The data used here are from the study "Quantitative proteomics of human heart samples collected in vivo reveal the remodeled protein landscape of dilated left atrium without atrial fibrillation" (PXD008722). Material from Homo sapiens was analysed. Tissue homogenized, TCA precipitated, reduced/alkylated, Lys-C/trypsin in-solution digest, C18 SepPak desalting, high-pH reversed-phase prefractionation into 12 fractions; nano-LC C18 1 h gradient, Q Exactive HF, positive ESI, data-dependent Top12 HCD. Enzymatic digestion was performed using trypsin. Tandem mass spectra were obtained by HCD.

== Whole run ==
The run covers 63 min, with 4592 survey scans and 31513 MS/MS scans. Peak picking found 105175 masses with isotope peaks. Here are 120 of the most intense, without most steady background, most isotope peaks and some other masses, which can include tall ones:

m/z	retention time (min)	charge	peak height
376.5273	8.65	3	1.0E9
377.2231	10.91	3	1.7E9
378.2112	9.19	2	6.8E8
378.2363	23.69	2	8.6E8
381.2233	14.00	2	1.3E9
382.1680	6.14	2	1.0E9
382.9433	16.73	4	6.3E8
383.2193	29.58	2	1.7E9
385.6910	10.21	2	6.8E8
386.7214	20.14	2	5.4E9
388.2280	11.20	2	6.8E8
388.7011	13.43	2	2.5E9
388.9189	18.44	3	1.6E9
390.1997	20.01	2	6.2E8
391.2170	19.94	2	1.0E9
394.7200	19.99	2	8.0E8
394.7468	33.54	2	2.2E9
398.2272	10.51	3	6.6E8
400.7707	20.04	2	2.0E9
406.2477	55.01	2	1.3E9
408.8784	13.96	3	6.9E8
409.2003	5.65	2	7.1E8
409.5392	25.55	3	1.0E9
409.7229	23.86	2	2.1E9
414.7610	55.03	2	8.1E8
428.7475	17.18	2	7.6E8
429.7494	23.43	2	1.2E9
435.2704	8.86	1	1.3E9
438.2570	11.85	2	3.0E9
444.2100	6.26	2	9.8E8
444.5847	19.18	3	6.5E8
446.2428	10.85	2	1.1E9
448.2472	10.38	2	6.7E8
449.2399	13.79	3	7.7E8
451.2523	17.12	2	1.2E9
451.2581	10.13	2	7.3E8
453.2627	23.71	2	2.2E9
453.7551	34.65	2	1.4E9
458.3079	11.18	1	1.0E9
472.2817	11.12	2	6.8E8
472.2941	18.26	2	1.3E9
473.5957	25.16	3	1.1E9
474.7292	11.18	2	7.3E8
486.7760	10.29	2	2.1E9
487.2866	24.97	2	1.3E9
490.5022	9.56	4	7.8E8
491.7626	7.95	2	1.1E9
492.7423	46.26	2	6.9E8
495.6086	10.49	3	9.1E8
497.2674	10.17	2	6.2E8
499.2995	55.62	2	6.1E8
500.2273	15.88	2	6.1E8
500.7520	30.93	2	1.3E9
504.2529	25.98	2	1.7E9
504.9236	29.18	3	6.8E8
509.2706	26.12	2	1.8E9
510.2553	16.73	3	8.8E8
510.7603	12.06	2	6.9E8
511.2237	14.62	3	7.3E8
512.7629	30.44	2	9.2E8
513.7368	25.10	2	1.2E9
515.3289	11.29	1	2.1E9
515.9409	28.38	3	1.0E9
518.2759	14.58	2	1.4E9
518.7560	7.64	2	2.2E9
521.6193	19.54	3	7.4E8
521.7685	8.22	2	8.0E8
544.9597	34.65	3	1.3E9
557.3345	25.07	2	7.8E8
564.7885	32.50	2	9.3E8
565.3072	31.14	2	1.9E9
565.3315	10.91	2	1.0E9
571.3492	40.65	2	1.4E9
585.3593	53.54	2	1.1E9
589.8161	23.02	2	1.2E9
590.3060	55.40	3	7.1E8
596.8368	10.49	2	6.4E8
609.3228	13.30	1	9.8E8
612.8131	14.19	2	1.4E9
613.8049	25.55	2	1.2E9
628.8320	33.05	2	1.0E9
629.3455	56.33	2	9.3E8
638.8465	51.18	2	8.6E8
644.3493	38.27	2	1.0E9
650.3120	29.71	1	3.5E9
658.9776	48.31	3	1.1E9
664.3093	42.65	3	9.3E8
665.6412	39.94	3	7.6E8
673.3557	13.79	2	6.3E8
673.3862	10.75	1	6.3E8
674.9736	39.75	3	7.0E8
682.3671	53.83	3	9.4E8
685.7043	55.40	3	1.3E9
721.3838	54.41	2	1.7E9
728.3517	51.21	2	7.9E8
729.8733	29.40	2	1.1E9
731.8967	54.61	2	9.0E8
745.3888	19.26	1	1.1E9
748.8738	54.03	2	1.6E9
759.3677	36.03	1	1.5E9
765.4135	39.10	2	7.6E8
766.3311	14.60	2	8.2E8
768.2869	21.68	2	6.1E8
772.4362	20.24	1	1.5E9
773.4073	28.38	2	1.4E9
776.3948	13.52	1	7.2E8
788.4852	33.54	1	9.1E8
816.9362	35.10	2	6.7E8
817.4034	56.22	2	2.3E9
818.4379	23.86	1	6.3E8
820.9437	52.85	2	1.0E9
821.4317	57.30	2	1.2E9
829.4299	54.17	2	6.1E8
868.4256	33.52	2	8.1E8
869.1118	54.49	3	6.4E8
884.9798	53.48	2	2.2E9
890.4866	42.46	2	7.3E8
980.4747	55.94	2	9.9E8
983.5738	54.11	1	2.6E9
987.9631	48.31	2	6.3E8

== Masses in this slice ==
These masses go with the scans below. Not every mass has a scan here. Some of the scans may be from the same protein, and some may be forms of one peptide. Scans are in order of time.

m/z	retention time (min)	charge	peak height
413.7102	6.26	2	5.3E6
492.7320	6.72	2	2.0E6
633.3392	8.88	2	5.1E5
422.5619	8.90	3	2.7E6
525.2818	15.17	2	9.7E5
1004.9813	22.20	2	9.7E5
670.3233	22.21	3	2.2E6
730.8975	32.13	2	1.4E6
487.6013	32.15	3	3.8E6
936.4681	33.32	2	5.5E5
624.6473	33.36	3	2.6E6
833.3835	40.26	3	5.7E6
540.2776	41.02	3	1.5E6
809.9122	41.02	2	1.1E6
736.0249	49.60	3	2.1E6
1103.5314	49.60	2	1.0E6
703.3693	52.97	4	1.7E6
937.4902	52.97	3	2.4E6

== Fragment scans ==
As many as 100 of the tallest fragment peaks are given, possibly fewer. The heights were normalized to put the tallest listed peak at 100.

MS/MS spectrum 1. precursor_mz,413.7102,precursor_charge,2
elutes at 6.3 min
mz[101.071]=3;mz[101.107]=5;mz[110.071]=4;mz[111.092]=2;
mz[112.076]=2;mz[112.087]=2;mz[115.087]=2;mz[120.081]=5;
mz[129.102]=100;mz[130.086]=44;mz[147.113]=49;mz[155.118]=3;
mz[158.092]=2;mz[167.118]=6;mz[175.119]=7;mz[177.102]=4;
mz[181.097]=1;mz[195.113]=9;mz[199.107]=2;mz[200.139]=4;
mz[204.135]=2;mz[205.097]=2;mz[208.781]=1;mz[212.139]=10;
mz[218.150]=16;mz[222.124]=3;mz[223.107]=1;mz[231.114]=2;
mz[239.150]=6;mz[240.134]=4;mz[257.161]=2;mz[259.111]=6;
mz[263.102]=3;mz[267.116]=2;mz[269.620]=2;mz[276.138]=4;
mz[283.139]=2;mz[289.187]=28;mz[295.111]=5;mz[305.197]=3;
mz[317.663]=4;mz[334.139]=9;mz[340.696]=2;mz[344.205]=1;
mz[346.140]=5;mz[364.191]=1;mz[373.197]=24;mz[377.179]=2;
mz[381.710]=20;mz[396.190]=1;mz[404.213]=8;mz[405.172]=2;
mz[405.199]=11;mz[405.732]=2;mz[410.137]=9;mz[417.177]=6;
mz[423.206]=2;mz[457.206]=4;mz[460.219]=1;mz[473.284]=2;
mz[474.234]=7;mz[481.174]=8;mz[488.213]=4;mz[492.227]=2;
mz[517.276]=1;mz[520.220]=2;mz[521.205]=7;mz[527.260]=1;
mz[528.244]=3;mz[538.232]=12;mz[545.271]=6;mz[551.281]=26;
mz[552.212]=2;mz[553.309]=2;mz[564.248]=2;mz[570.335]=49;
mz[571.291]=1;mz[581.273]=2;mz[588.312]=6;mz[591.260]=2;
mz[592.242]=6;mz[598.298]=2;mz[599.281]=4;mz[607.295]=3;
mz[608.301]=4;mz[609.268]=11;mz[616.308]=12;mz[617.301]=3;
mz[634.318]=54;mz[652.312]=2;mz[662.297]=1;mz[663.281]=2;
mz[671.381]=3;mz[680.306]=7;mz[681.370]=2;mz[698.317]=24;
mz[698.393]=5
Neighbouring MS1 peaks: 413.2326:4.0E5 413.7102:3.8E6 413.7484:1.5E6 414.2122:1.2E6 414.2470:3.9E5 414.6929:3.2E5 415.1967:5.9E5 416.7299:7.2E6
Proposed peptides:
* KM(+15.99)FDAAK [0.99]
Fragment annotation:
a1: 101.107
F immonium: 120.081
y1-H2O: 129.102
y1-NH3: 130.086
y1: 147.113
y2-H2O: 200.139
b2-CH4SO: 212.139
y2: 218.150
b2-NH3: 259.111
b4²⁺: 269.620
b2: 276.138
y3: 289.187
int FDA: 334.139
parent-CH4SO²⁺: 381.710
y4: 404.213
parent-NH3²⁺: 405.199
int M(+15.99)FD: 410.137
b3: 423.206
b4-CH4SO: 474.234
int M(+15.99)FDA: 481.174
b4-H2O: 520.220
b4-NH3: 521.205
b4: 538.232
b5-CH4SO: 545.271
y5: 551.281
a5: 581.273
b5-H2O: 591.260
b5-NH3: 592.242
b5: 609.268
b6-CH4SO: 616.308
y6-CH4SO: 634.318
a6: 652.312
b6-H2O: 662.297
b6-NH3: 663.281
b6: 680.306
y6: 698.317

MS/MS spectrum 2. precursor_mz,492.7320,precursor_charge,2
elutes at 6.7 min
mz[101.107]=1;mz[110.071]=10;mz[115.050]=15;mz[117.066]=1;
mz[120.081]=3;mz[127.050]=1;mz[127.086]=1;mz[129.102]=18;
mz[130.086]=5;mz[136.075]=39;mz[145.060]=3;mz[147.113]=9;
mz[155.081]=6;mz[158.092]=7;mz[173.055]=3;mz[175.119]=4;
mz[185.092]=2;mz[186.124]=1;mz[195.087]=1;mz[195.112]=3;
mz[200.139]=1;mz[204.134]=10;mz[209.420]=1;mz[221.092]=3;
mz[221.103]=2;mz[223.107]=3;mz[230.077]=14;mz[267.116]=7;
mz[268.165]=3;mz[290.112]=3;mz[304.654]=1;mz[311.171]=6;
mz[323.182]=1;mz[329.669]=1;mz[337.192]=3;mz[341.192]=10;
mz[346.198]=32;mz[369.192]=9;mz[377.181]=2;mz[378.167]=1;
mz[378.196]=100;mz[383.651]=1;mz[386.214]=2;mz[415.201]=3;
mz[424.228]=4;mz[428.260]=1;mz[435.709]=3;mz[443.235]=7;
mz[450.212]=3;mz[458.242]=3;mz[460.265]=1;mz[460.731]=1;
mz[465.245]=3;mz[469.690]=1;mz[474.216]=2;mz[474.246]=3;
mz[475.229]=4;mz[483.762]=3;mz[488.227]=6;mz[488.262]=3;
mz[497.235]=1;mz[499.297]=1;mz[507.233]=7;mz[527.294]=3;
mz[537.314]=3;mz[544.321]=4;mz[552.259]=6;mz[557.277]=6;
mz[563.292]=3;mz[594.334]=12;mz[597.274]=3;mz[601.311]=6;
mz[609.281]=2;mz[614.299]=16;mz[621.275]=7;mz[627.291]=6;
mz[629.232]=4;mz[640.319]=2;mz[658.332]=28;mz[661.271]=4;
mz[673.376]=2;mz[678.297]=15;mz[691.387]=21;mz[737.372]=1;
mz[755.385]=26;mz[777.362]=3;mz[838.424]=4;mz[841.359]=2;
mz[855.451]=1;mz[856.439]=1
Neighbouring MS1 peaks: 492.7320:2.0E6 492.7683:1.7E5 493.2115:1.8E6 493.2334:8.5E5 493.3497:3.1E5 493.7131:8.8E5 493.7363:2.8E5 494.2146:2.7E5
Proposed peptides:
* GGDPGLM(+15.99)HGK [0.99]
Fragment annotation:
K immonium: 101.107
H immonium: 110.071
b2: 115.050
int PG-CO: 127.086
y1-H2O: 129.102
y1-NH3: 130.086
int GD-CO: 145.060
y1: 147.113
int PG: 155.081
int GD: 173.055
y2-H2O: 186.124
int HG: 195.087
y2: 204.134
b3: 230.077
int PGL: 268.165
y3-H2O: 323.182
y6²⁺: 329.669
y3: 341.192
y7-CH4SO²⁺: 346.198
y7²⁺: 378.196
int PGLM(+15.99): 415.201
y4-CH4SO: 424.228
y8²⁺: 435.709
parent-CH4SO²⁺: 460.731
y4: 488.227
b6: 497.235
y5-CH4SO: 537.314
int PGLM(+15.99)H: 552.259
y6-CH4SO: 594.334
y5: 601.311
int PGLM(+15.99)HG: 609.281
y6: 658.332
y7-CH4SO: 691.387
y7: 755.385

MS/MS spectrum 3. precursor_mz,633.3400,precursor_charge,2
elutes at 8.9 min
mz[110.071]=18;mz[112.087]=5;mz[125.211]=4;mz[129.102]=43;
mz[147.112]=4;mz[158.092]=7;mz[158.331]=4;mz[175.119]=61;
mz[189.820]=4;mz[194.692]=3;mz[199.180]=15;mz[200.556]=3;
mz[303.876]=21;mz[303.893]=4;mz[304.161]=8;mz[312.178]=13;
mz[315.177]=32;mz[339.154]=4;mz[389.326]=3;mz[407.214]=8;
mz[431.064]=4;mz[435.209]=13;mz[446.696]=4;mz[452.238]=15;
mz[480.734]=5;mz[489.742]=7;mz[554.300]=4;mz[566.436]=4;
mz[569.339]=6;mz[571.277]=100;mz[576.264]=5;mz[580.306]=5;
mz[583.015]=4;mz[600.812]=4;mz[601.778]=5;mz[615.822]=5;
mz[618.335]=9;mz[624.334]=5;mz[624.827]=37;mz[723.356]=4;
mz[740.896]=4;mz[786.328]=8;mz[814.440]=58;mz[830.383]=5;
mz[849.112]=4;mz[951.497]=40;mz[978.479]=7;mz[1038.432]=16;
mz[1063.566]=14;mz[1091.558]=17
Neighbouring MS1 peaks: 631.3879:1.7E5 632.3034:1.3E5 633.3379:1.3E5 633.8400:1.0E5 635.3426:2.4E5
Proposed peptides:
* SARHPSSPSALR [0.99]
Fragment annotation:
H immonium: 110.071
R-NH3 immonium: 112.087
y1-NH3: 158.092
y1: 175.119
b3: 315.177
b4-NH3: 435.209
b4: 452.238
b10-H2O²⁺: 480.734
b10²⁺: 489.742
y10²⁺: 554.300
parent-H2O²⁺: 624.334
parent-NH3²⁺: 624.827
b7: 723.356
y8: 814.440
y9: 951.497
b10: 978.479
a11: 1063.566
b11: 1091.558

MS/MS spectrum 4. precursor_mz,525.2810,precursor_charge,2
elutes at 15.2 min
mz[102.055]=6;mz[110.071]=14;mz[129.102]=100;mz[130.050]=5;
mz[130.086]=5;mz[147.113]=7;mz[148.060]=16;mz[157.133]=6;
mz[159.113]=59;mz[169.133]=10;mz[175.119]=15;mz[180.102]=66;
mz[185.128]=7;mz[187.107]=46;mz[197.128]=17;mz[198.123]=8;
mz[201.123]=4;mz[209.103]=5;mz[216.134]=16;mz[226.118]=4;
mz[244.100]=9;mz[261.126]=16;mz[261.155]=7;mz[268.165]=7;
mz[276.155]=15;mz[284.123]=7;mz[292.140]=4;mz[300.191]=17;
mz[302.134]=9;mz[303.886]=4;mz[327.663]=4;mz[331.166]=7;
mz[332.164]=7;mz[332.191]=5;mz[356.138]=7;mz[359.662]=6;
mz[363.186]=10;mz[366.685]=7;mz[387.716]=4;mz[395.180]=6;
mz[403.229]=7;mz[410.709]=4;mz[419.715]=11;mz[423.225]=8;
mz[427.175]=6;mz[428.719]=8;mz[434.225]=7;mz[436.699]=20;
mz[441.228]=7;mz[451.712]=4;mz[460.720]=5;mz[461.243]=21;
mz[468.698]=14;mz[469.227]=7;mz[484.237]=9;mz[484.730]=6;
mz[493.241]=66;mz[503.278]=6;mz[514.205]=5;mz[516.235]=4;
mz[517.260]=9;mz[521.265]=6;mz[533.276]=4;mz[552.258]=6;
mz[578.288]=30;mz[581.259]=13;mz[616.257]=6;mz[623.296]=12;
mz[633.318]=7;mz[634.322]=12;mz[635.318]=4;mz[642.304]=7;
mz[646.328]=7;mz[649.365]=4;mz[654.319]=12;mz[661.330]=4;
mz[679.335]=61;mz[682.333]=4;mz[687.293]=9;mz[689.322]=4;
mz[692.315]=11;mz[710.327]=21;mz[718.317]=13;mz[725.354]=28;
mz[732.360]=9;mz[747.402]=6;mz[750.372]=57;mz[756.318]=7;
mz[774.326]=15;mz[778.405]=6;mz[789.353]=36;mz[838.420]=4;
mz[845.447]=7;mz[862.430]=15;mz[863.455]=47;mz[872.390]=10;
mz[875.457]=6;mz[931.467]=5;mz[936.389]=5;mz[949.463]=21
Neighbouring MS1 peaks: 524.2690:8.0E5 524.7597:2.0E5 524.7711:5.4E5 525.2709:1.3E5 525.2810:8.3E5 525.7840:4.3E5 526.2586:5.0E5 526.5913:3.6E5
Proposed peptides:
* SVLATGTSSAR [0.85]
Fragment annotation:
a2: 159.113
y1: 175.119
b2: 187.107
b3: 300.191
y7-H2O²⁺: 331.166
y8-H2O²⁺: 366.685
y9-H2O²⁺: 423.225
y5: 521.265
y6: 578.288
y7-H2O: 661.330
y7: 679.335
y8-H2O: 732.360
y8: 750.372
y9-H2O: 845.447
y9: 863.455

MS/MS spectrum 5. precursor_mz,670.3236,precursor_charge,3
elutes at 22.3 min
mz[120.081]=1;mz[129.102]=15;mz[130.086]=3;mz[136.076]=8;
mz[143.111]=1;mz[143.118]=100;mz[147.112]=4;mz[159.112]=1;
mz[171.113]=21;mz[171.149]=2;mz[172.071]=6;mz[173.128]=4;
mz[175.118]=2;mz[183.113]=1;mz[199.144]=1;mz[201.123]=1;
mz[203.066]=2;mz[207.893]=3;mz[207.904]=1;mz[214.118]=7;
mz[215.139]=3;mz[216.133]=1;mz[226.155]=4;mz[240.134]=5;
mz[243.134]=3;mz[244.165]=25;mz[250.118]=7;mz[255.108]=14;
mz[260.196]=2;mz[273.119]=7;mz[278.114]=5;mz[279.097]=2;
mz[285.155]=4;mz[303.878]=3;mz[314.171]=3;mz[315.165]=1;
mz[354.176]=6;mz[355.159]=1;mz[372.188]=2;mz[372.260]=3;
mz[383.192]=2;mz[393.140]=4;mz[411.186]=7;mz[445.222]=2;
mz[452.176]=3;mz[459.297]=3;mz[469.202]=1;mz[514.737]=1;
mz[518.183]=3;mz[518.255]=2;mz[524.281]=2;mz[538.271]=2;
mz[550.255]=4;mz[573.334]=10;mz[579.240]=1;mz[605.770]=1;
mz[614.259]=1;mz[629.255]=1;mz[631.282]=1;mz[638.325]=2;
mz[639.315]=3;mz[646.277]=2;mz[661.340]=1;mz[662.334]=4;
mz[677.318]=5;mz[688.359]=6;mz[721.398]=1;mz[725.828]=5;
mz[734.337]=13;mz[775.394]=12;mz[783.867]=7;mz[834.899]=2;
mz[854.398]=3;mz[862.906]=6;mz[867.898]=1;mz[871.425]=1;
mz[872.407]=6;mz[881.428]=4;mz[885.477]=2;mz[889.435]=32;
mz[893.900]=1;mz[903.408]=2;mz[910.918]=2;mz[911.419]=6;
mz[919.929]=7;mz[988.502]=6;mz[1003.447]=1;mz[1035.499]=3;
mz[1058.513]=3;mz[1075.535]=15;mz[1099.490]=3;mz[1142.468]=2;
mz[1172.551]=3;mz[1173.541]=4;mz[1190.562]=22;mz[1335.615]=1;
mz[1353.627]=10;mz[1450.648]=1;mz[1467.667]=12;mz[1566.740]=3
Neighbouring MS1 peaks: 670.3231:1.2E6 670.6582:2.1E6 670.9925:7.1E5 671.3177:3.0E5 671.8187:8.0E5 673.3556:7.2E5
Proposed peptides:
* GINGTVNYDSVNSDNSKPK [0.99]
Fragment annotation:
y1-H2O: 129.102
y1-NH3: 130.086
Y immonium: 136.076
a2: 143.118
y1: 147.112
b2: 171.113
int NG: 172.071
int TV-CO: 173.128
int TV-H2O: 183.113
int TV: 201.123
int DS: 203.066
int VN: 214.118
int SK: 216.133
y2-H2O: 226.155
y2: 244.165
int NY-CO: 250.118
int NGT-H2O: 255.108
int NGT: 273.119
int NY: 278.114
int YD: 279.097
b3: 285.155
int TVN: 315.165
int NGTV: 372.188
y3: 372.260
int NYD: 393.140
y8²⁺: 445.222
b6-H2O: 524.281
y10²⁺: 538.271
y5: 573.334
b7-H2O: 638.325
y12²⁺: 677.318
y6: 688.359
y13-NH3²⁺: 725.828
y13²⁺: 734.337
y7: 775.394
y14²⁺: 783.867
y16-NH3²⁺: 854.398
y16²⁺: 862.906
y8-H2O: 871.425
y8-NH3: 872.407
y8: 889.435
y17-H2O²⁺: 910.918
y17-NH3²⁺: 911.419
y17²⁺: 919.929
y9: 988.502
b10-H2O: 1003.447
y10-NH3: 1058.513
y10: 1075.535
y11-H2O: 1172.551
y11-NH3: 1173.541
y11: 1190.562
y12-H2O: 1335.615
y12: 1353.627
y13-NH3: 1450.648
y13: 1467.667
y14: 1566.740

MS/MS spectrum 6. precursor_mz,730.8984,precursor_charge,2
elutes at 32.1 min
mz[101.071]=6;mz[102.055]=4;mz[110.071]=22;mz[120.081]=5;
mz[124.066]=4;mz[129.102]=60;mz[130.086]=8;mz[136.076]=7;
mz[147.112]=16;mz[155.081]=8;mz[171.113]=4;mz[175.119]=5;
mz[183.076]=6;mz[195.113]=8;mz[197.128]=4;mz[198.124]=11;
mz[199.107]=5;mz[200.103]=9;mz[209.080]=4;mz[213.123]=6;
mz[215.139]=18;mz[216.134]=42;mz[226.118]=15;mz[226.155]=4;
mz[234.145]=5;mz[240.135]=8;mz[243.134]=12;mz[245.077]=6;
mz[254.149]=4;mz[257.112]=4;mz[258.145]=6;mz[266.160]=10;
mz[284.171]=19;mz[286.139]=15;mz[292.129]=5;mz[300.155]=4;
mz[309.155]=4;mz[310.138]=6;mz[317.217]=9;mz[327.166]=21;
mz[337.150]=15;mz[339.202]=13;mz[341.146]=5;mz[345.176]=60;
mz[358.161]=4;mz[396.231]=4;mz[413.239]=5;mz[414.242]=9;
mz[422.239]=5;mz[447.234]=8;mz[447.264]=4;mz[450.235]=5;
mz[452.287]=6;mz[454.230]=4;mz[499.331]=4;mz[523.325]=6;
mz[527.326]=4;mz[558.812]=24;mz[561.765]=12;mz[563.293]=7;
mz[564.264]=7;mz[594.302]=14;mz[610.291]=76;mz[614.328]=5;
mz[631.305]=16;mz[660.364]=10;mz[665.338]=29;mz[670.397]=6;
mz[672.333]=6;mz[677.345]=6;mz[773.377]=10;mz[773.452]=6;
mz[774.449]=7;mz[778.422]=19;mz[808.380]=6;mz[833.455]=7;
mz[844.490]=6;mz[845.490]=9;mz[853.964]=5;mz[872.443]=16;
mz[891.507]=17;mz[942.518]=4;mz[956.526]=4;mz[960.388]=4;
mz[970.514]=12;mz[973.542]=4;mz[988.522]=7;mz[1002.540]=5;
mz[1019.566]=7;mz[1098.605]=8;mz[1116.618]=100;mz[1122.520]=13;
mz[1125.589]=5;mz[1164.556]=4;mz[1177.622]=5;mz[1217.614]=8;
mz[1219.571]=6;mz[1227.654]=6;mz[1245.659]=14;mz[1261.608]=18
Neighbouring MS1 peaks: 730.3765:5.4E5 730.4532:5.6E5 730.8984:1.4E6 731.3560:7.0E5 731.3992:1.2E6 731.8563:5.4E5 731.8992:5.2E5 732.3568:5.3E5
Proposed peptides:
* SKEPQLIAFYHK [0.99]
Fragment annotation:
Q immonium: 101.071
E immonium: 102.055
H immonium: 110.071
F immonium: 120.081
y1-H2O: 129.102
y1-NH3: 130.086
Y immonium: 136.076
y1: 147.112
b2-H2O: 198.124
b2-NH3: 199.107
b2: 216.134
int PQ: 226.118
int KE-H2O: 240.135
int KE: 258.145
y2-H2O: 266.160
y2: 284.171
b3-H2O: 327.166
int PQL: 339.202
b3: 345.176
y3: 447.234
int PQLI: 452.287
int PQLIA: 523.325
y9²⁺: 558.812
y4: 594.302
y10-H2O²⁺: 614.328
y5: 665.338
y6: 778.422
y7: 891.507
y8-NH3: 1002.540
y8: 1019.566
y9: 1116.618
b10: 1177.622
y10-H2O: 1227.654
y10: 1245.659

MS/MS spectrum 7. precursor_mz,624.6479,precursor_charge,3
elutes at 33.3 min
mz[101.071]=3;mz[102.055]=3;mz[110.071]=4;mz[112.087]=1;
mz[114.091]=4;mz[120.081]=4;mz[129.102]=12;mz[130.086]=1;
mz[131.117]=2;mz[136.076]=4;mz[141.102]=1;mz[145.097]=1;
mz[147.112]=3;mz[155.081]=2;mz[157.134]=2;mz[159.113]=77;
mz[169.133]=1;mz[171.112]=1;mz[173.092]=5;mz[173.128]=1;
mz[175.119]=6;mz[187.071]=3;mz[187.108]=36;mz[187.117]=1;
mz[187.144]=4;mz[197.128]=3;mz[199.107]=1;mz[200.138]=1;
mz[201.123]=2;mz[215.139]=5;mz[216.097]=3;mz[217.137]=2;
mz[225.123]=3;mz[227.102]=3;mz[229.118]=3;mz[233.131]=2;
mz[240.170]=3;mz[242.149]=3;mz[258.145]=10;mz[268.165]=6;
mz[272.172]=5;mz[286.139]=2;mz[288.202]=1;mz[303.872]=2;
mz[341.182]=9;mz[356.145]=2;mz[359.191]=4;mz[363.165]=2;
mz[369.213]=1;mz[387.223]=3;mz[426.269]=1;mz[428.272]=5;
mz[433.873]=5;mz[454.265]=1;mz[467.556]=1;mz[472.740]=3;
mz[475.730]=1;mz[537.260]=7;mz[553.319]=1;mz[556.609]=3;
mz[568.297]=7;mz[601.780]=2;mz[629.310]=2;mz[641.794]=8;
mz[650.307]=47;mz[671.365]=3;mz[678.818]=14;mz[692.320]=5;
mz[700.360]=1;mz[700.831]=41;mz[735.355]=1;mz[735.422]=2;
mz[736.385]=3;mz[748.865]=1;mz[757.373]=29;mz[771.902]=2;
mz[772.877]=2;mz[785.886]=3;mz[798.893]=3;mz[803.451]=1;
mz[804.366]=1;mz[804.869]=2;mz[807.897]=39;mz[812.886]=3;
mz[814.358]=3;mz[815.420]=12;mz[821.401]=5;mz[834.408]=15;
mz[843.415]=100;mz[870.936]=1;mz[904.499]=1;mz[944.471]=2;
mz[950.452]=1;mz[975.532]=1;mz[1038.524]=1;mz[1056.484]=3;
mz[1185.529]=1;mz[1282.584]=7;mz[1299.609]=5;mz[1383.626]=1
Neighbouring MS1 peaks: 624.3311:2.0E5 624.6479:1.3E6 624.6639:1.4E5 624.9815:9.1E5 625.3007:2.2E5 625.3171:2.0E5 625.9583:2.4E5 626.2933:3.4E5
Proposed peptides:
* SVATITPEELNC(+57.02)ERPR [0.99]
Fragment annotation:
E immonium: 102.055
R-NH3 immonium: 112.087
int AT-CO: 145.097
int AT-H2O: 155.081
a2: 159.113
int VA: 171.112
int AT: 173.092
y1: 175.119
b2: 187.108
int TI-CO: 187.144
int TI-H2O: 197.128
int TP: 199.107
int TI: 215.139
int PE: 227.102
b3: 258.145
y2: 272.172
b4-H2O: 341.182
int PEE: 356.145
b4: 359.191
int ATIT: 387.223
y3: 428.272
b5-H2O: 454.265
y7²⁺: 472.740
y8²⁺: 537.260
y9²⁺: 601.780
y10-NH3²⁺: 641.794
y10²⁺: 650.307
y11-NH3²⁺: 692.320
y11²⁺: 700.831
y12-NH3²⁺: 748.865
y12²⁺: 757.373
y13-H2O²⁺: 798.893
y13²⁺: 807.897
y6-NH3: 814.358
y14-H2O²⁺: 834.408
y14²⁺: 843.415
y7: 944.471
y8-NH3: 1056.484
y9-NH3: 1185.529
y10-NH3: 1282.584
y10: 1299.609
y11-NH3: 1383.626

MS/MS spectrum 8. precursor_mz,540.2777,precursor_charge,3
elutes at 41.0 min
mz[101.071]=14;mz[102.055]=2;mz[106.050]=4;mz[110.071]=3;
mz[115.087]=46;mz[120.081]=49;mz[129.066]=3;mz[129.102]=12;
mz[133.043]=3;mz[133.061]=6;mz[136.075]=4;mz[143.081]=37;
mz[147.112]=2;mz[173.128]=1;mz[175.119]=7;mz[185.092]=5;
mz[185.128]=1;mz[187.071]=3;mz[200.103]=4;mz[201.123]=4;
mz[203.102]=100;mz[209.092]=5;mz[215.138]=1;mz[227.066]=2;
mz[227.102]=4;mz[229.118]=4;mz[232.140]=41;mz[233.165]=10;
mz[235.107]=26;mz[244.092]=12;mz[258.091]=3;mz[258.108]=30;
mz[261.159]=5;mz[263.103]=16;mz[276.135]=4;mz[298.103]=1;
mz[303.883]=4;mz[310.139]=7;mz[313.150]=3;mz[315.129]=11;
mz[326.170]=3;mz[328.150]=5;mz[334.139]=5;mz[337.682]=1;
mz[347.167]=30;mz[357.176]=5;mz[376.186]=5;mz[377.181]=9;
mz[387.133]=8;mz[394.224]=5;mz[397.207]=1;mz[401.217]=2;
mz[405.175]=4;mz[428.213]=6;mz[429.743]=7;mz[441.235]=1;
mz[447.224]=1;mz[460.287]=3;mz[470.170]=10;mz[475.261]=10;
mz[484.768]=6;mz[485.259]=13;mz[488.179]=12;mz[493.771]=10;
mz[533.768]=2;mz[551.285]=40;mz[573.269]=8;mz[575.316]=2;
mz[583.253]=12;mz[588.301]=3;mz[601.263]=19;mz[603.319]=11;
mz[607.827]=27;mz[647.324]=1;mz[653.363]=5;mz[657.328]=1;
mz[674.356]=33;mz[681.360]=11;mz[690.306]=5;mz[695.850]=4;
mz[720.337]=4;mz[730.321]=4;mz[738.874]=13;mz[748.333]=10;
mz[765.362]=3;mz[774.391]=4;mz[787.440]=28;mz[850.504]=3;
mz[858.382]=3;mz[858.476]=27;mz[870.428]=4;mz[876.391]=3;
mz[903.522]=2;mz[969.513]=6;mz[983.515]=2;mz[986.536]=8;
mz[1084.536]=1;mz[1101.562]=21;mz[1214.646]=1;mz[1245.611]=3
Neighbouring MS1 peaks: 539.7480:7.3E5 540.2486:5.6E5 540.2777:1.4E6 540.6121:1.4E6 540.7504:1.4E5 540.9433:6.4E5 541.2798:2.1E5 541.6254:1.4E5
Proposed peptides:
* AADFIDQALAQKN(+0.98)GR [0.99]
Fragment annotation:
Q immonium: 101.071
a2: 115.087
F immonium: 120.081
b2: 143.081
y1: 175.119
int AL: 185.128
int AD: 187.071
int QA: 200.103
int ID-CO: 201.123
int ID: 229.118
y2: 232.140
int FI-CO: 233.165
int DF-CO: 235.107
int DQ: 244.092
b3: 258.108
int FI: 261.159
int DF: 263.103
int DQA: 315.129
int ADF: 334.139
y6²⁺: 337.682
y3: 347.167
int IDQ: 357.176
int DFI: 376.186
a4: 377.181
y7²⁺: 394.224
b4: 405.175
int IDQA: 428.213
y8²⁺: 429.743
int ADFI: 447.224
y4: 475.261
y9-NH3²⁺: 485.259
y9²⁺: 493.771
y10²⁺: 551.285
y5: 603.319
y11²⁺: 607.827
y6-NH3: 657.328
y6: 674.356
y12²⁺: 681.360
y13²⁺: 738.874
y14²⁺: 774.391
y7: 787.440
y8: 858.476
y9-NH3: 969.513
y9: 986.536
y10-NH3: 1084.536
y10: 1101.562
y11: 1214.646

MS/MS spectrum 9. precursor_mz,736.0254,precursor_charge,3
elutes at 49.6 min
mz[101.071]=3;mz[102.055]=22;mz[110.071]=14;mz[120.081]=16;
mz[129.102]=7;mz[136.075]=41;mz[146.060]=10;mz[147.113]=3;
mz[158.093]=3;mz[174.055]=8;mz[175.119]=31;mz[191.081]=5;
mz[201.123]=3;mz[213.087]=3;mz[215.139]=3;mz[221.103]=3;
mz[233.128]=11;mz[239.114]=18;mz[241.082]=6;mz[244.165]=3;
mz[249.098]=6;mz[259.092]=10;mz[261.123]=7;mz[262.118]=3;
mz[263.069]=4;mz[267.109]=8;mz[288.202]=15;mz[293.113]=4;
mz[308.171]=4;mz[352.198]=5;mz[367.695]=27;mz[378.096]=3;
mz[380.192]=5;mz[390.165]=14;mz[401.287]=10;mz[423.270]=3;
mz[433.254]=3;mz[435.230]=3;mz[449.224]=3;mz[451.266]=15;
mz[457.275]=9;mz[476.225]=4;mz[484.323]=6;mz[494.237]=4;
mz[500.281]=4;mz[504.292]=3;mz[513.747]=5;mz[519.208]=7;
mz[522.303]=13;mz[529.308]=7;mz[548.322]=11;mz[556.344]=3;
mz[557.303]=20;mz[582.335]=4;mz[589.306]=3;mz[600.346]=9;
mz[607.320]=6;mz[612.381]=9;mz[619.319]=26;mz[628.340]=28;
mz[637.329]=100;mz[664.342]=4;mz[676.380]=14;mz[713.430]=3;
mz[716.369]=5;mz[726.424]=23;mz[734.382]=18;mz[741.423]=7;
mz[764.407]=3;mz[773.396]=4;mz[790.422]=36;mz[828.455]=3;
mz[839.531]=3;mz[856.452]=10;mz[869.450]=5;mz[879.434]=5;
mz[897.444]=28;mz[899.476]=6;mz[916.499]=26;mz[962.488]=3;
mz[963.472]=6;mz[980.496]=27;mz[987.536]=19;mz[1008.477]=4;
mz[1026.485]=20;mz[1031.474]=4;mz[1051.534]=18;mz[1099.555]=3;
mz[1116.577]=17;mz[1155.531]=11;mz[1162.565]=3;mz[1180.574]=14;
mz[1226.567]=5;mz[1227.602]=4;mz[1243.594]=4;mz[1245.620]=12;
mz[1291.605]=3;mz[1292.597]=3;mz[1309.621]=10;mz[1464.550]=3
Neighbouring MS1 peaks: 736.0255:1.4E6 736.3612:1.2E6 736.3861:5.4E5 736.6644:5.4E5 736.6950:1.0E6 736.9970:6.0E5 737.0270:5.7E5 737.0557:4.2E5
Proposed peptides:
* HTLVADPYEEAW(+3.99)NQM(+15.99)LLR [0.90]
Fragment annotation:
Q immonium: 101.071
E immonium: 102.055
H immonium: 110.071
Y immonium: 136.075
y1-NH3: 158.093
y1: 175.119
int DP: 213.087
int TL: 215.139
b2-H2O: 221.103
int PY-CO: 233.128
b2: 239.114
int EE-H2O: 241.082
int EE: 259.092
int PY: 261.123
int AW(+3.99): 262.118
y2: 288.202
int YE: 293.113
b3: 352.198
b7²⁺: 367.695
int PYE: 390.165
y3: 401.287
a4: 423.270
b4-H2O: 433.254
b8²⁺: 449.224
b4: 451.266
y4-CH4SO: 484.323
b5-H2O: 504.292
b9²⁺: 513.747
int PYEE: 519.208
b5: 522.303
y4: 548.322
y5-CH4SO: 612.381
b6-H2O: 619.319
b6: 637.329
y5: 676.380
b7-H2O: 716.369
y6-CH4SO: 726.424
b7: 734.382
y6-NH3: 773.396
y6: 790.422
a8: 869.450
b8-H2O: 879.434
b8: 897.444
y7-CH4SO: 916.499
y7-NH3: 963.472
y7: 980.496
y8-CH4SO: 987.536
b9-H2O: 1008.477
b9: 1026.485
y8: 1051.534
y9-CH4SO: 1116.577
b10: 1155.531
y9-H2O: 1162.565
y9: 1180.574
b11: 1226.567
y10-CH4SO: 1245.620
y10-H2O: 1291.605
y10-NH3: 1292.597
y10: 1309.621

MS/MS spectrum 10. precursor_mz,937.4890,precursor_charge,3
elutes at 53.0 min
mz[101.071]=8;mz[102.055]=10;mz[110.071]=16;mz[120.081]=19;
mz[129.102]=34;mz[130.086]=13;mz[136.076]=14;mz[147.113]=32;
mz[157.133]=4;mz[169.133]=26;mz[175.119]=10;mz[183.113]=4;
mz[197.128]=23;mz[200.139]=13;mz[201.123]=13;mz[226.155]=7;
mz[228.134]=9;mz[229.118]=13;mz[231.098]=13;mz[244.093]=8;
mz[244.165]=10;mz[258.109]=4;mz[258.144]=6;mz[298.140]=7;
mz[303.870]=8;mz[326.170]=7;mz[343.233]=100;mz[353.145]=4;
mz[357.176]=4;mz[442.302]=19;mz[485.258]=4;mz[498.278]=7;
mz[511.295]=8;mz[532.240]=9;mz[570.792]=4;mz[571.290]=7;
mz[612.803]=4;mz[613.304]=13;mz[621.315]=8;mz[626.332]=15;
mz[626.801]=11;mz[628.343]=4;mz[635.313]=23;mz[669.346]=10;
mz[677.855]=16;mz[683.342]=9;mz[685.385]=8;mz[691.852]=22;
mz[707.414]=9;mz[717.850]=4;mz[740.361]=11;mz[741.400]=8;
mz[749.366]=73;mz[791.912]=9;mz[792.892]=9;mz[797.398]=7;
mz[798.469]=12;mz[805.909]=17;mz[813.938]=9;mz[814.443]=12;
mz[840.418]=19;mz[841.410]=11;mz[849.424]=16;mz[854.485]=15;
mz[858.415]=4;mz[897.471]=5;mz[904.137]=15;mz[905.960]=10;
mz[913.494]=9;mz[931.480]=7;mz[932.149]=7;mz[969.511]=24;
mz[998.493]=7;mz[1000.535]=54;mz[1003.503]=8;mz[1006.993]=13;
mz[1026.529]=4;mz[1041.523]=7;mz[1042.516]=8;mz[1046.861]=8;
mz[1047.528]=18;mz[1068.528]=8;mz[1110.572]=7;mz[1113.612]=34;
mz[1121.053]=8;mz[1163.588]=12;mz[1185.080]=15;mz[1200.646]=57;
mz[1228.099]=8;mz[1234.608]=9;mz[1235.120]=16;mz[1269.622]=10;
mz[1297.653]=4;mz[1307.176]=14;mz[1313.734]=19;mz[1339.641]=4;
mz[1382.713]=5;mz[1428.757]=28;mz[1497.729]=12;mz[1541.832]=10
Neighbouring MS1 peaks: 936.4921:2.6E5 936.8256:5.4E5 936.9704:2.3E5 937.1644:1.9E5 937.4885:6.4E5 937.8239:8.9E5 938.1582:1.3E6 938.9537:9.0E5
Proposed peptides:
* GGNLRDKLDGNELDLSLSDLNEVPVK [0.99]
Fragment annotation:
E immonium: 102.055
y1-H2O: 129.102
y1-NH3: 130.086
y1: 147.113
int VP-CO: 169.133
int LS-H2O: 183.113
int VP: 197.128
int NL-CO: 200.139
int LS: 201.123
int NL: 228.134
int LD: 229.118
int NE: 244.093
int EVP: 326.170
y3: 343.233
int NEL: 357.176
y4: 442.302
b9²⁺: 485.258
b5: 498.278
b11²⁺: 570.792
b6: 613.304
b12-NH3²⁺: 626.801
b12²⁺: 635.313
b13-NH3²⁺: 683.342
y6: 685.385
b13²⁺: 691.852
b14-H2O²⁺: 740.361
b7: 741.400
b14²⁺: 749.366
b15-NH3²⁺: 797.398
y7: 798.469
b15²⁺: 805.909
b16-H2O²⁺: 840.418
b16²⁺: 849.424
b8: 854.485
b17²⁺: 905.960
y8: 913.494
parent-H2O³⁺: 931.480
b9: 969.511
b19-NH3²⁺: 998.493
y9: 1000.535
b19²⁺: 1006.993
b10: 1026.529
y10: 1113.612
b22²⁺: 1185.080
y11: 1200.646
b23²⁺: 1234.608
b23²⁺ isotope: 1235.120
b12: 1269.622
y12: 1313.734
b13: 1382.713
y13: 1428.757
b14: 1497.729
y14: 1541.832

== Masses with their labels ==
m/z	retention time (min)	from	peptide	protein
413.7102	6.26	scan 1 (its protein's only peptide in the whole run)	KM(+15.99)FDAAK	TNNI1 (rests on one peptide)
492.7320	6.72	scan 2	GGDPGLM(+15.99)HGK	RDH14
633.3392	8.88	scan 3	SARHPSSPSALR	SORBS3
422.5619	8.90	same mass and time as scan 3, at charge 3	SARHPSSPSALR	SORBS3
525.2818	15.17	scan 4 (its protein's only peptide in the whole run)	SVLATGTSSAR	RADIL (rests on one peptide)
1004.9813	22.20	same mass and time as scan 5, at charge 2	GINGTVNYDSVNSDNSKPK	LMOD2
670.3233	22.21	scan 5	GINGTVNYDSVNSDNSKPK	LMOD2
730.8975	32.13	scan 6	SKEPQLIAFYHK	SLC9A1
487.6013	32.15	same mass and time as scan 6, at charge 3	SKEPQLIAFYHK	SLC9A1
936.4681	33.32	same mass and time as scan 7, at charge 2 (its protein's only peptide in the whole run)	SVATITPEELNC(+57.02)ERPR	PXDN (rests on one peptide)
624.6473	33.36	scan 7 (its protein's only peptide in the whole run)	SVATITPEELNC(+57.02)ERPR	PXDN (rests on one peptide)
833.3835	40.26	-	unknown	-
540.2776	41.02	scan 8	AADFIDQALAQKN(+0.98)GR	DUSP3
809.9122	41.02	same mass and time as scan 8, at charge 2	AADFIDQALAQKN(+0.98)GR	DUSP3
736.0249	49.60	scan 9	HTLVADPYEEAW(+3.99)NQM(+15.99)LLR	SLC9A1
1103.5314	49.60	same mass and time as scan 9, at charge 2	HTLVADPYEEAW(+3.99)NQM(+15.99)LLR	SLC9A1
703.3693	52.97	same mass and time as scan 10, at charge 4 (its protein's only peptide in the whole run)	GGNLRDKLDGNELDLSLSDLNEVPVK	LRRC59 (rests on one peptide)
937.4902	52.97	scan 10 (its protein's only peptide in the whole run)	GGNLRDKLDGNELDLSLSDLNEVPVK	LRRC59 (rests on one peptide)

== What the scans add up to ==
- Scans 6 and 9: 2 peptides of Sodium/hydrogen exchanger 1 (SLC9A1, P19634). These scans cover residues 568-579 and 652-669 of its 815 residues.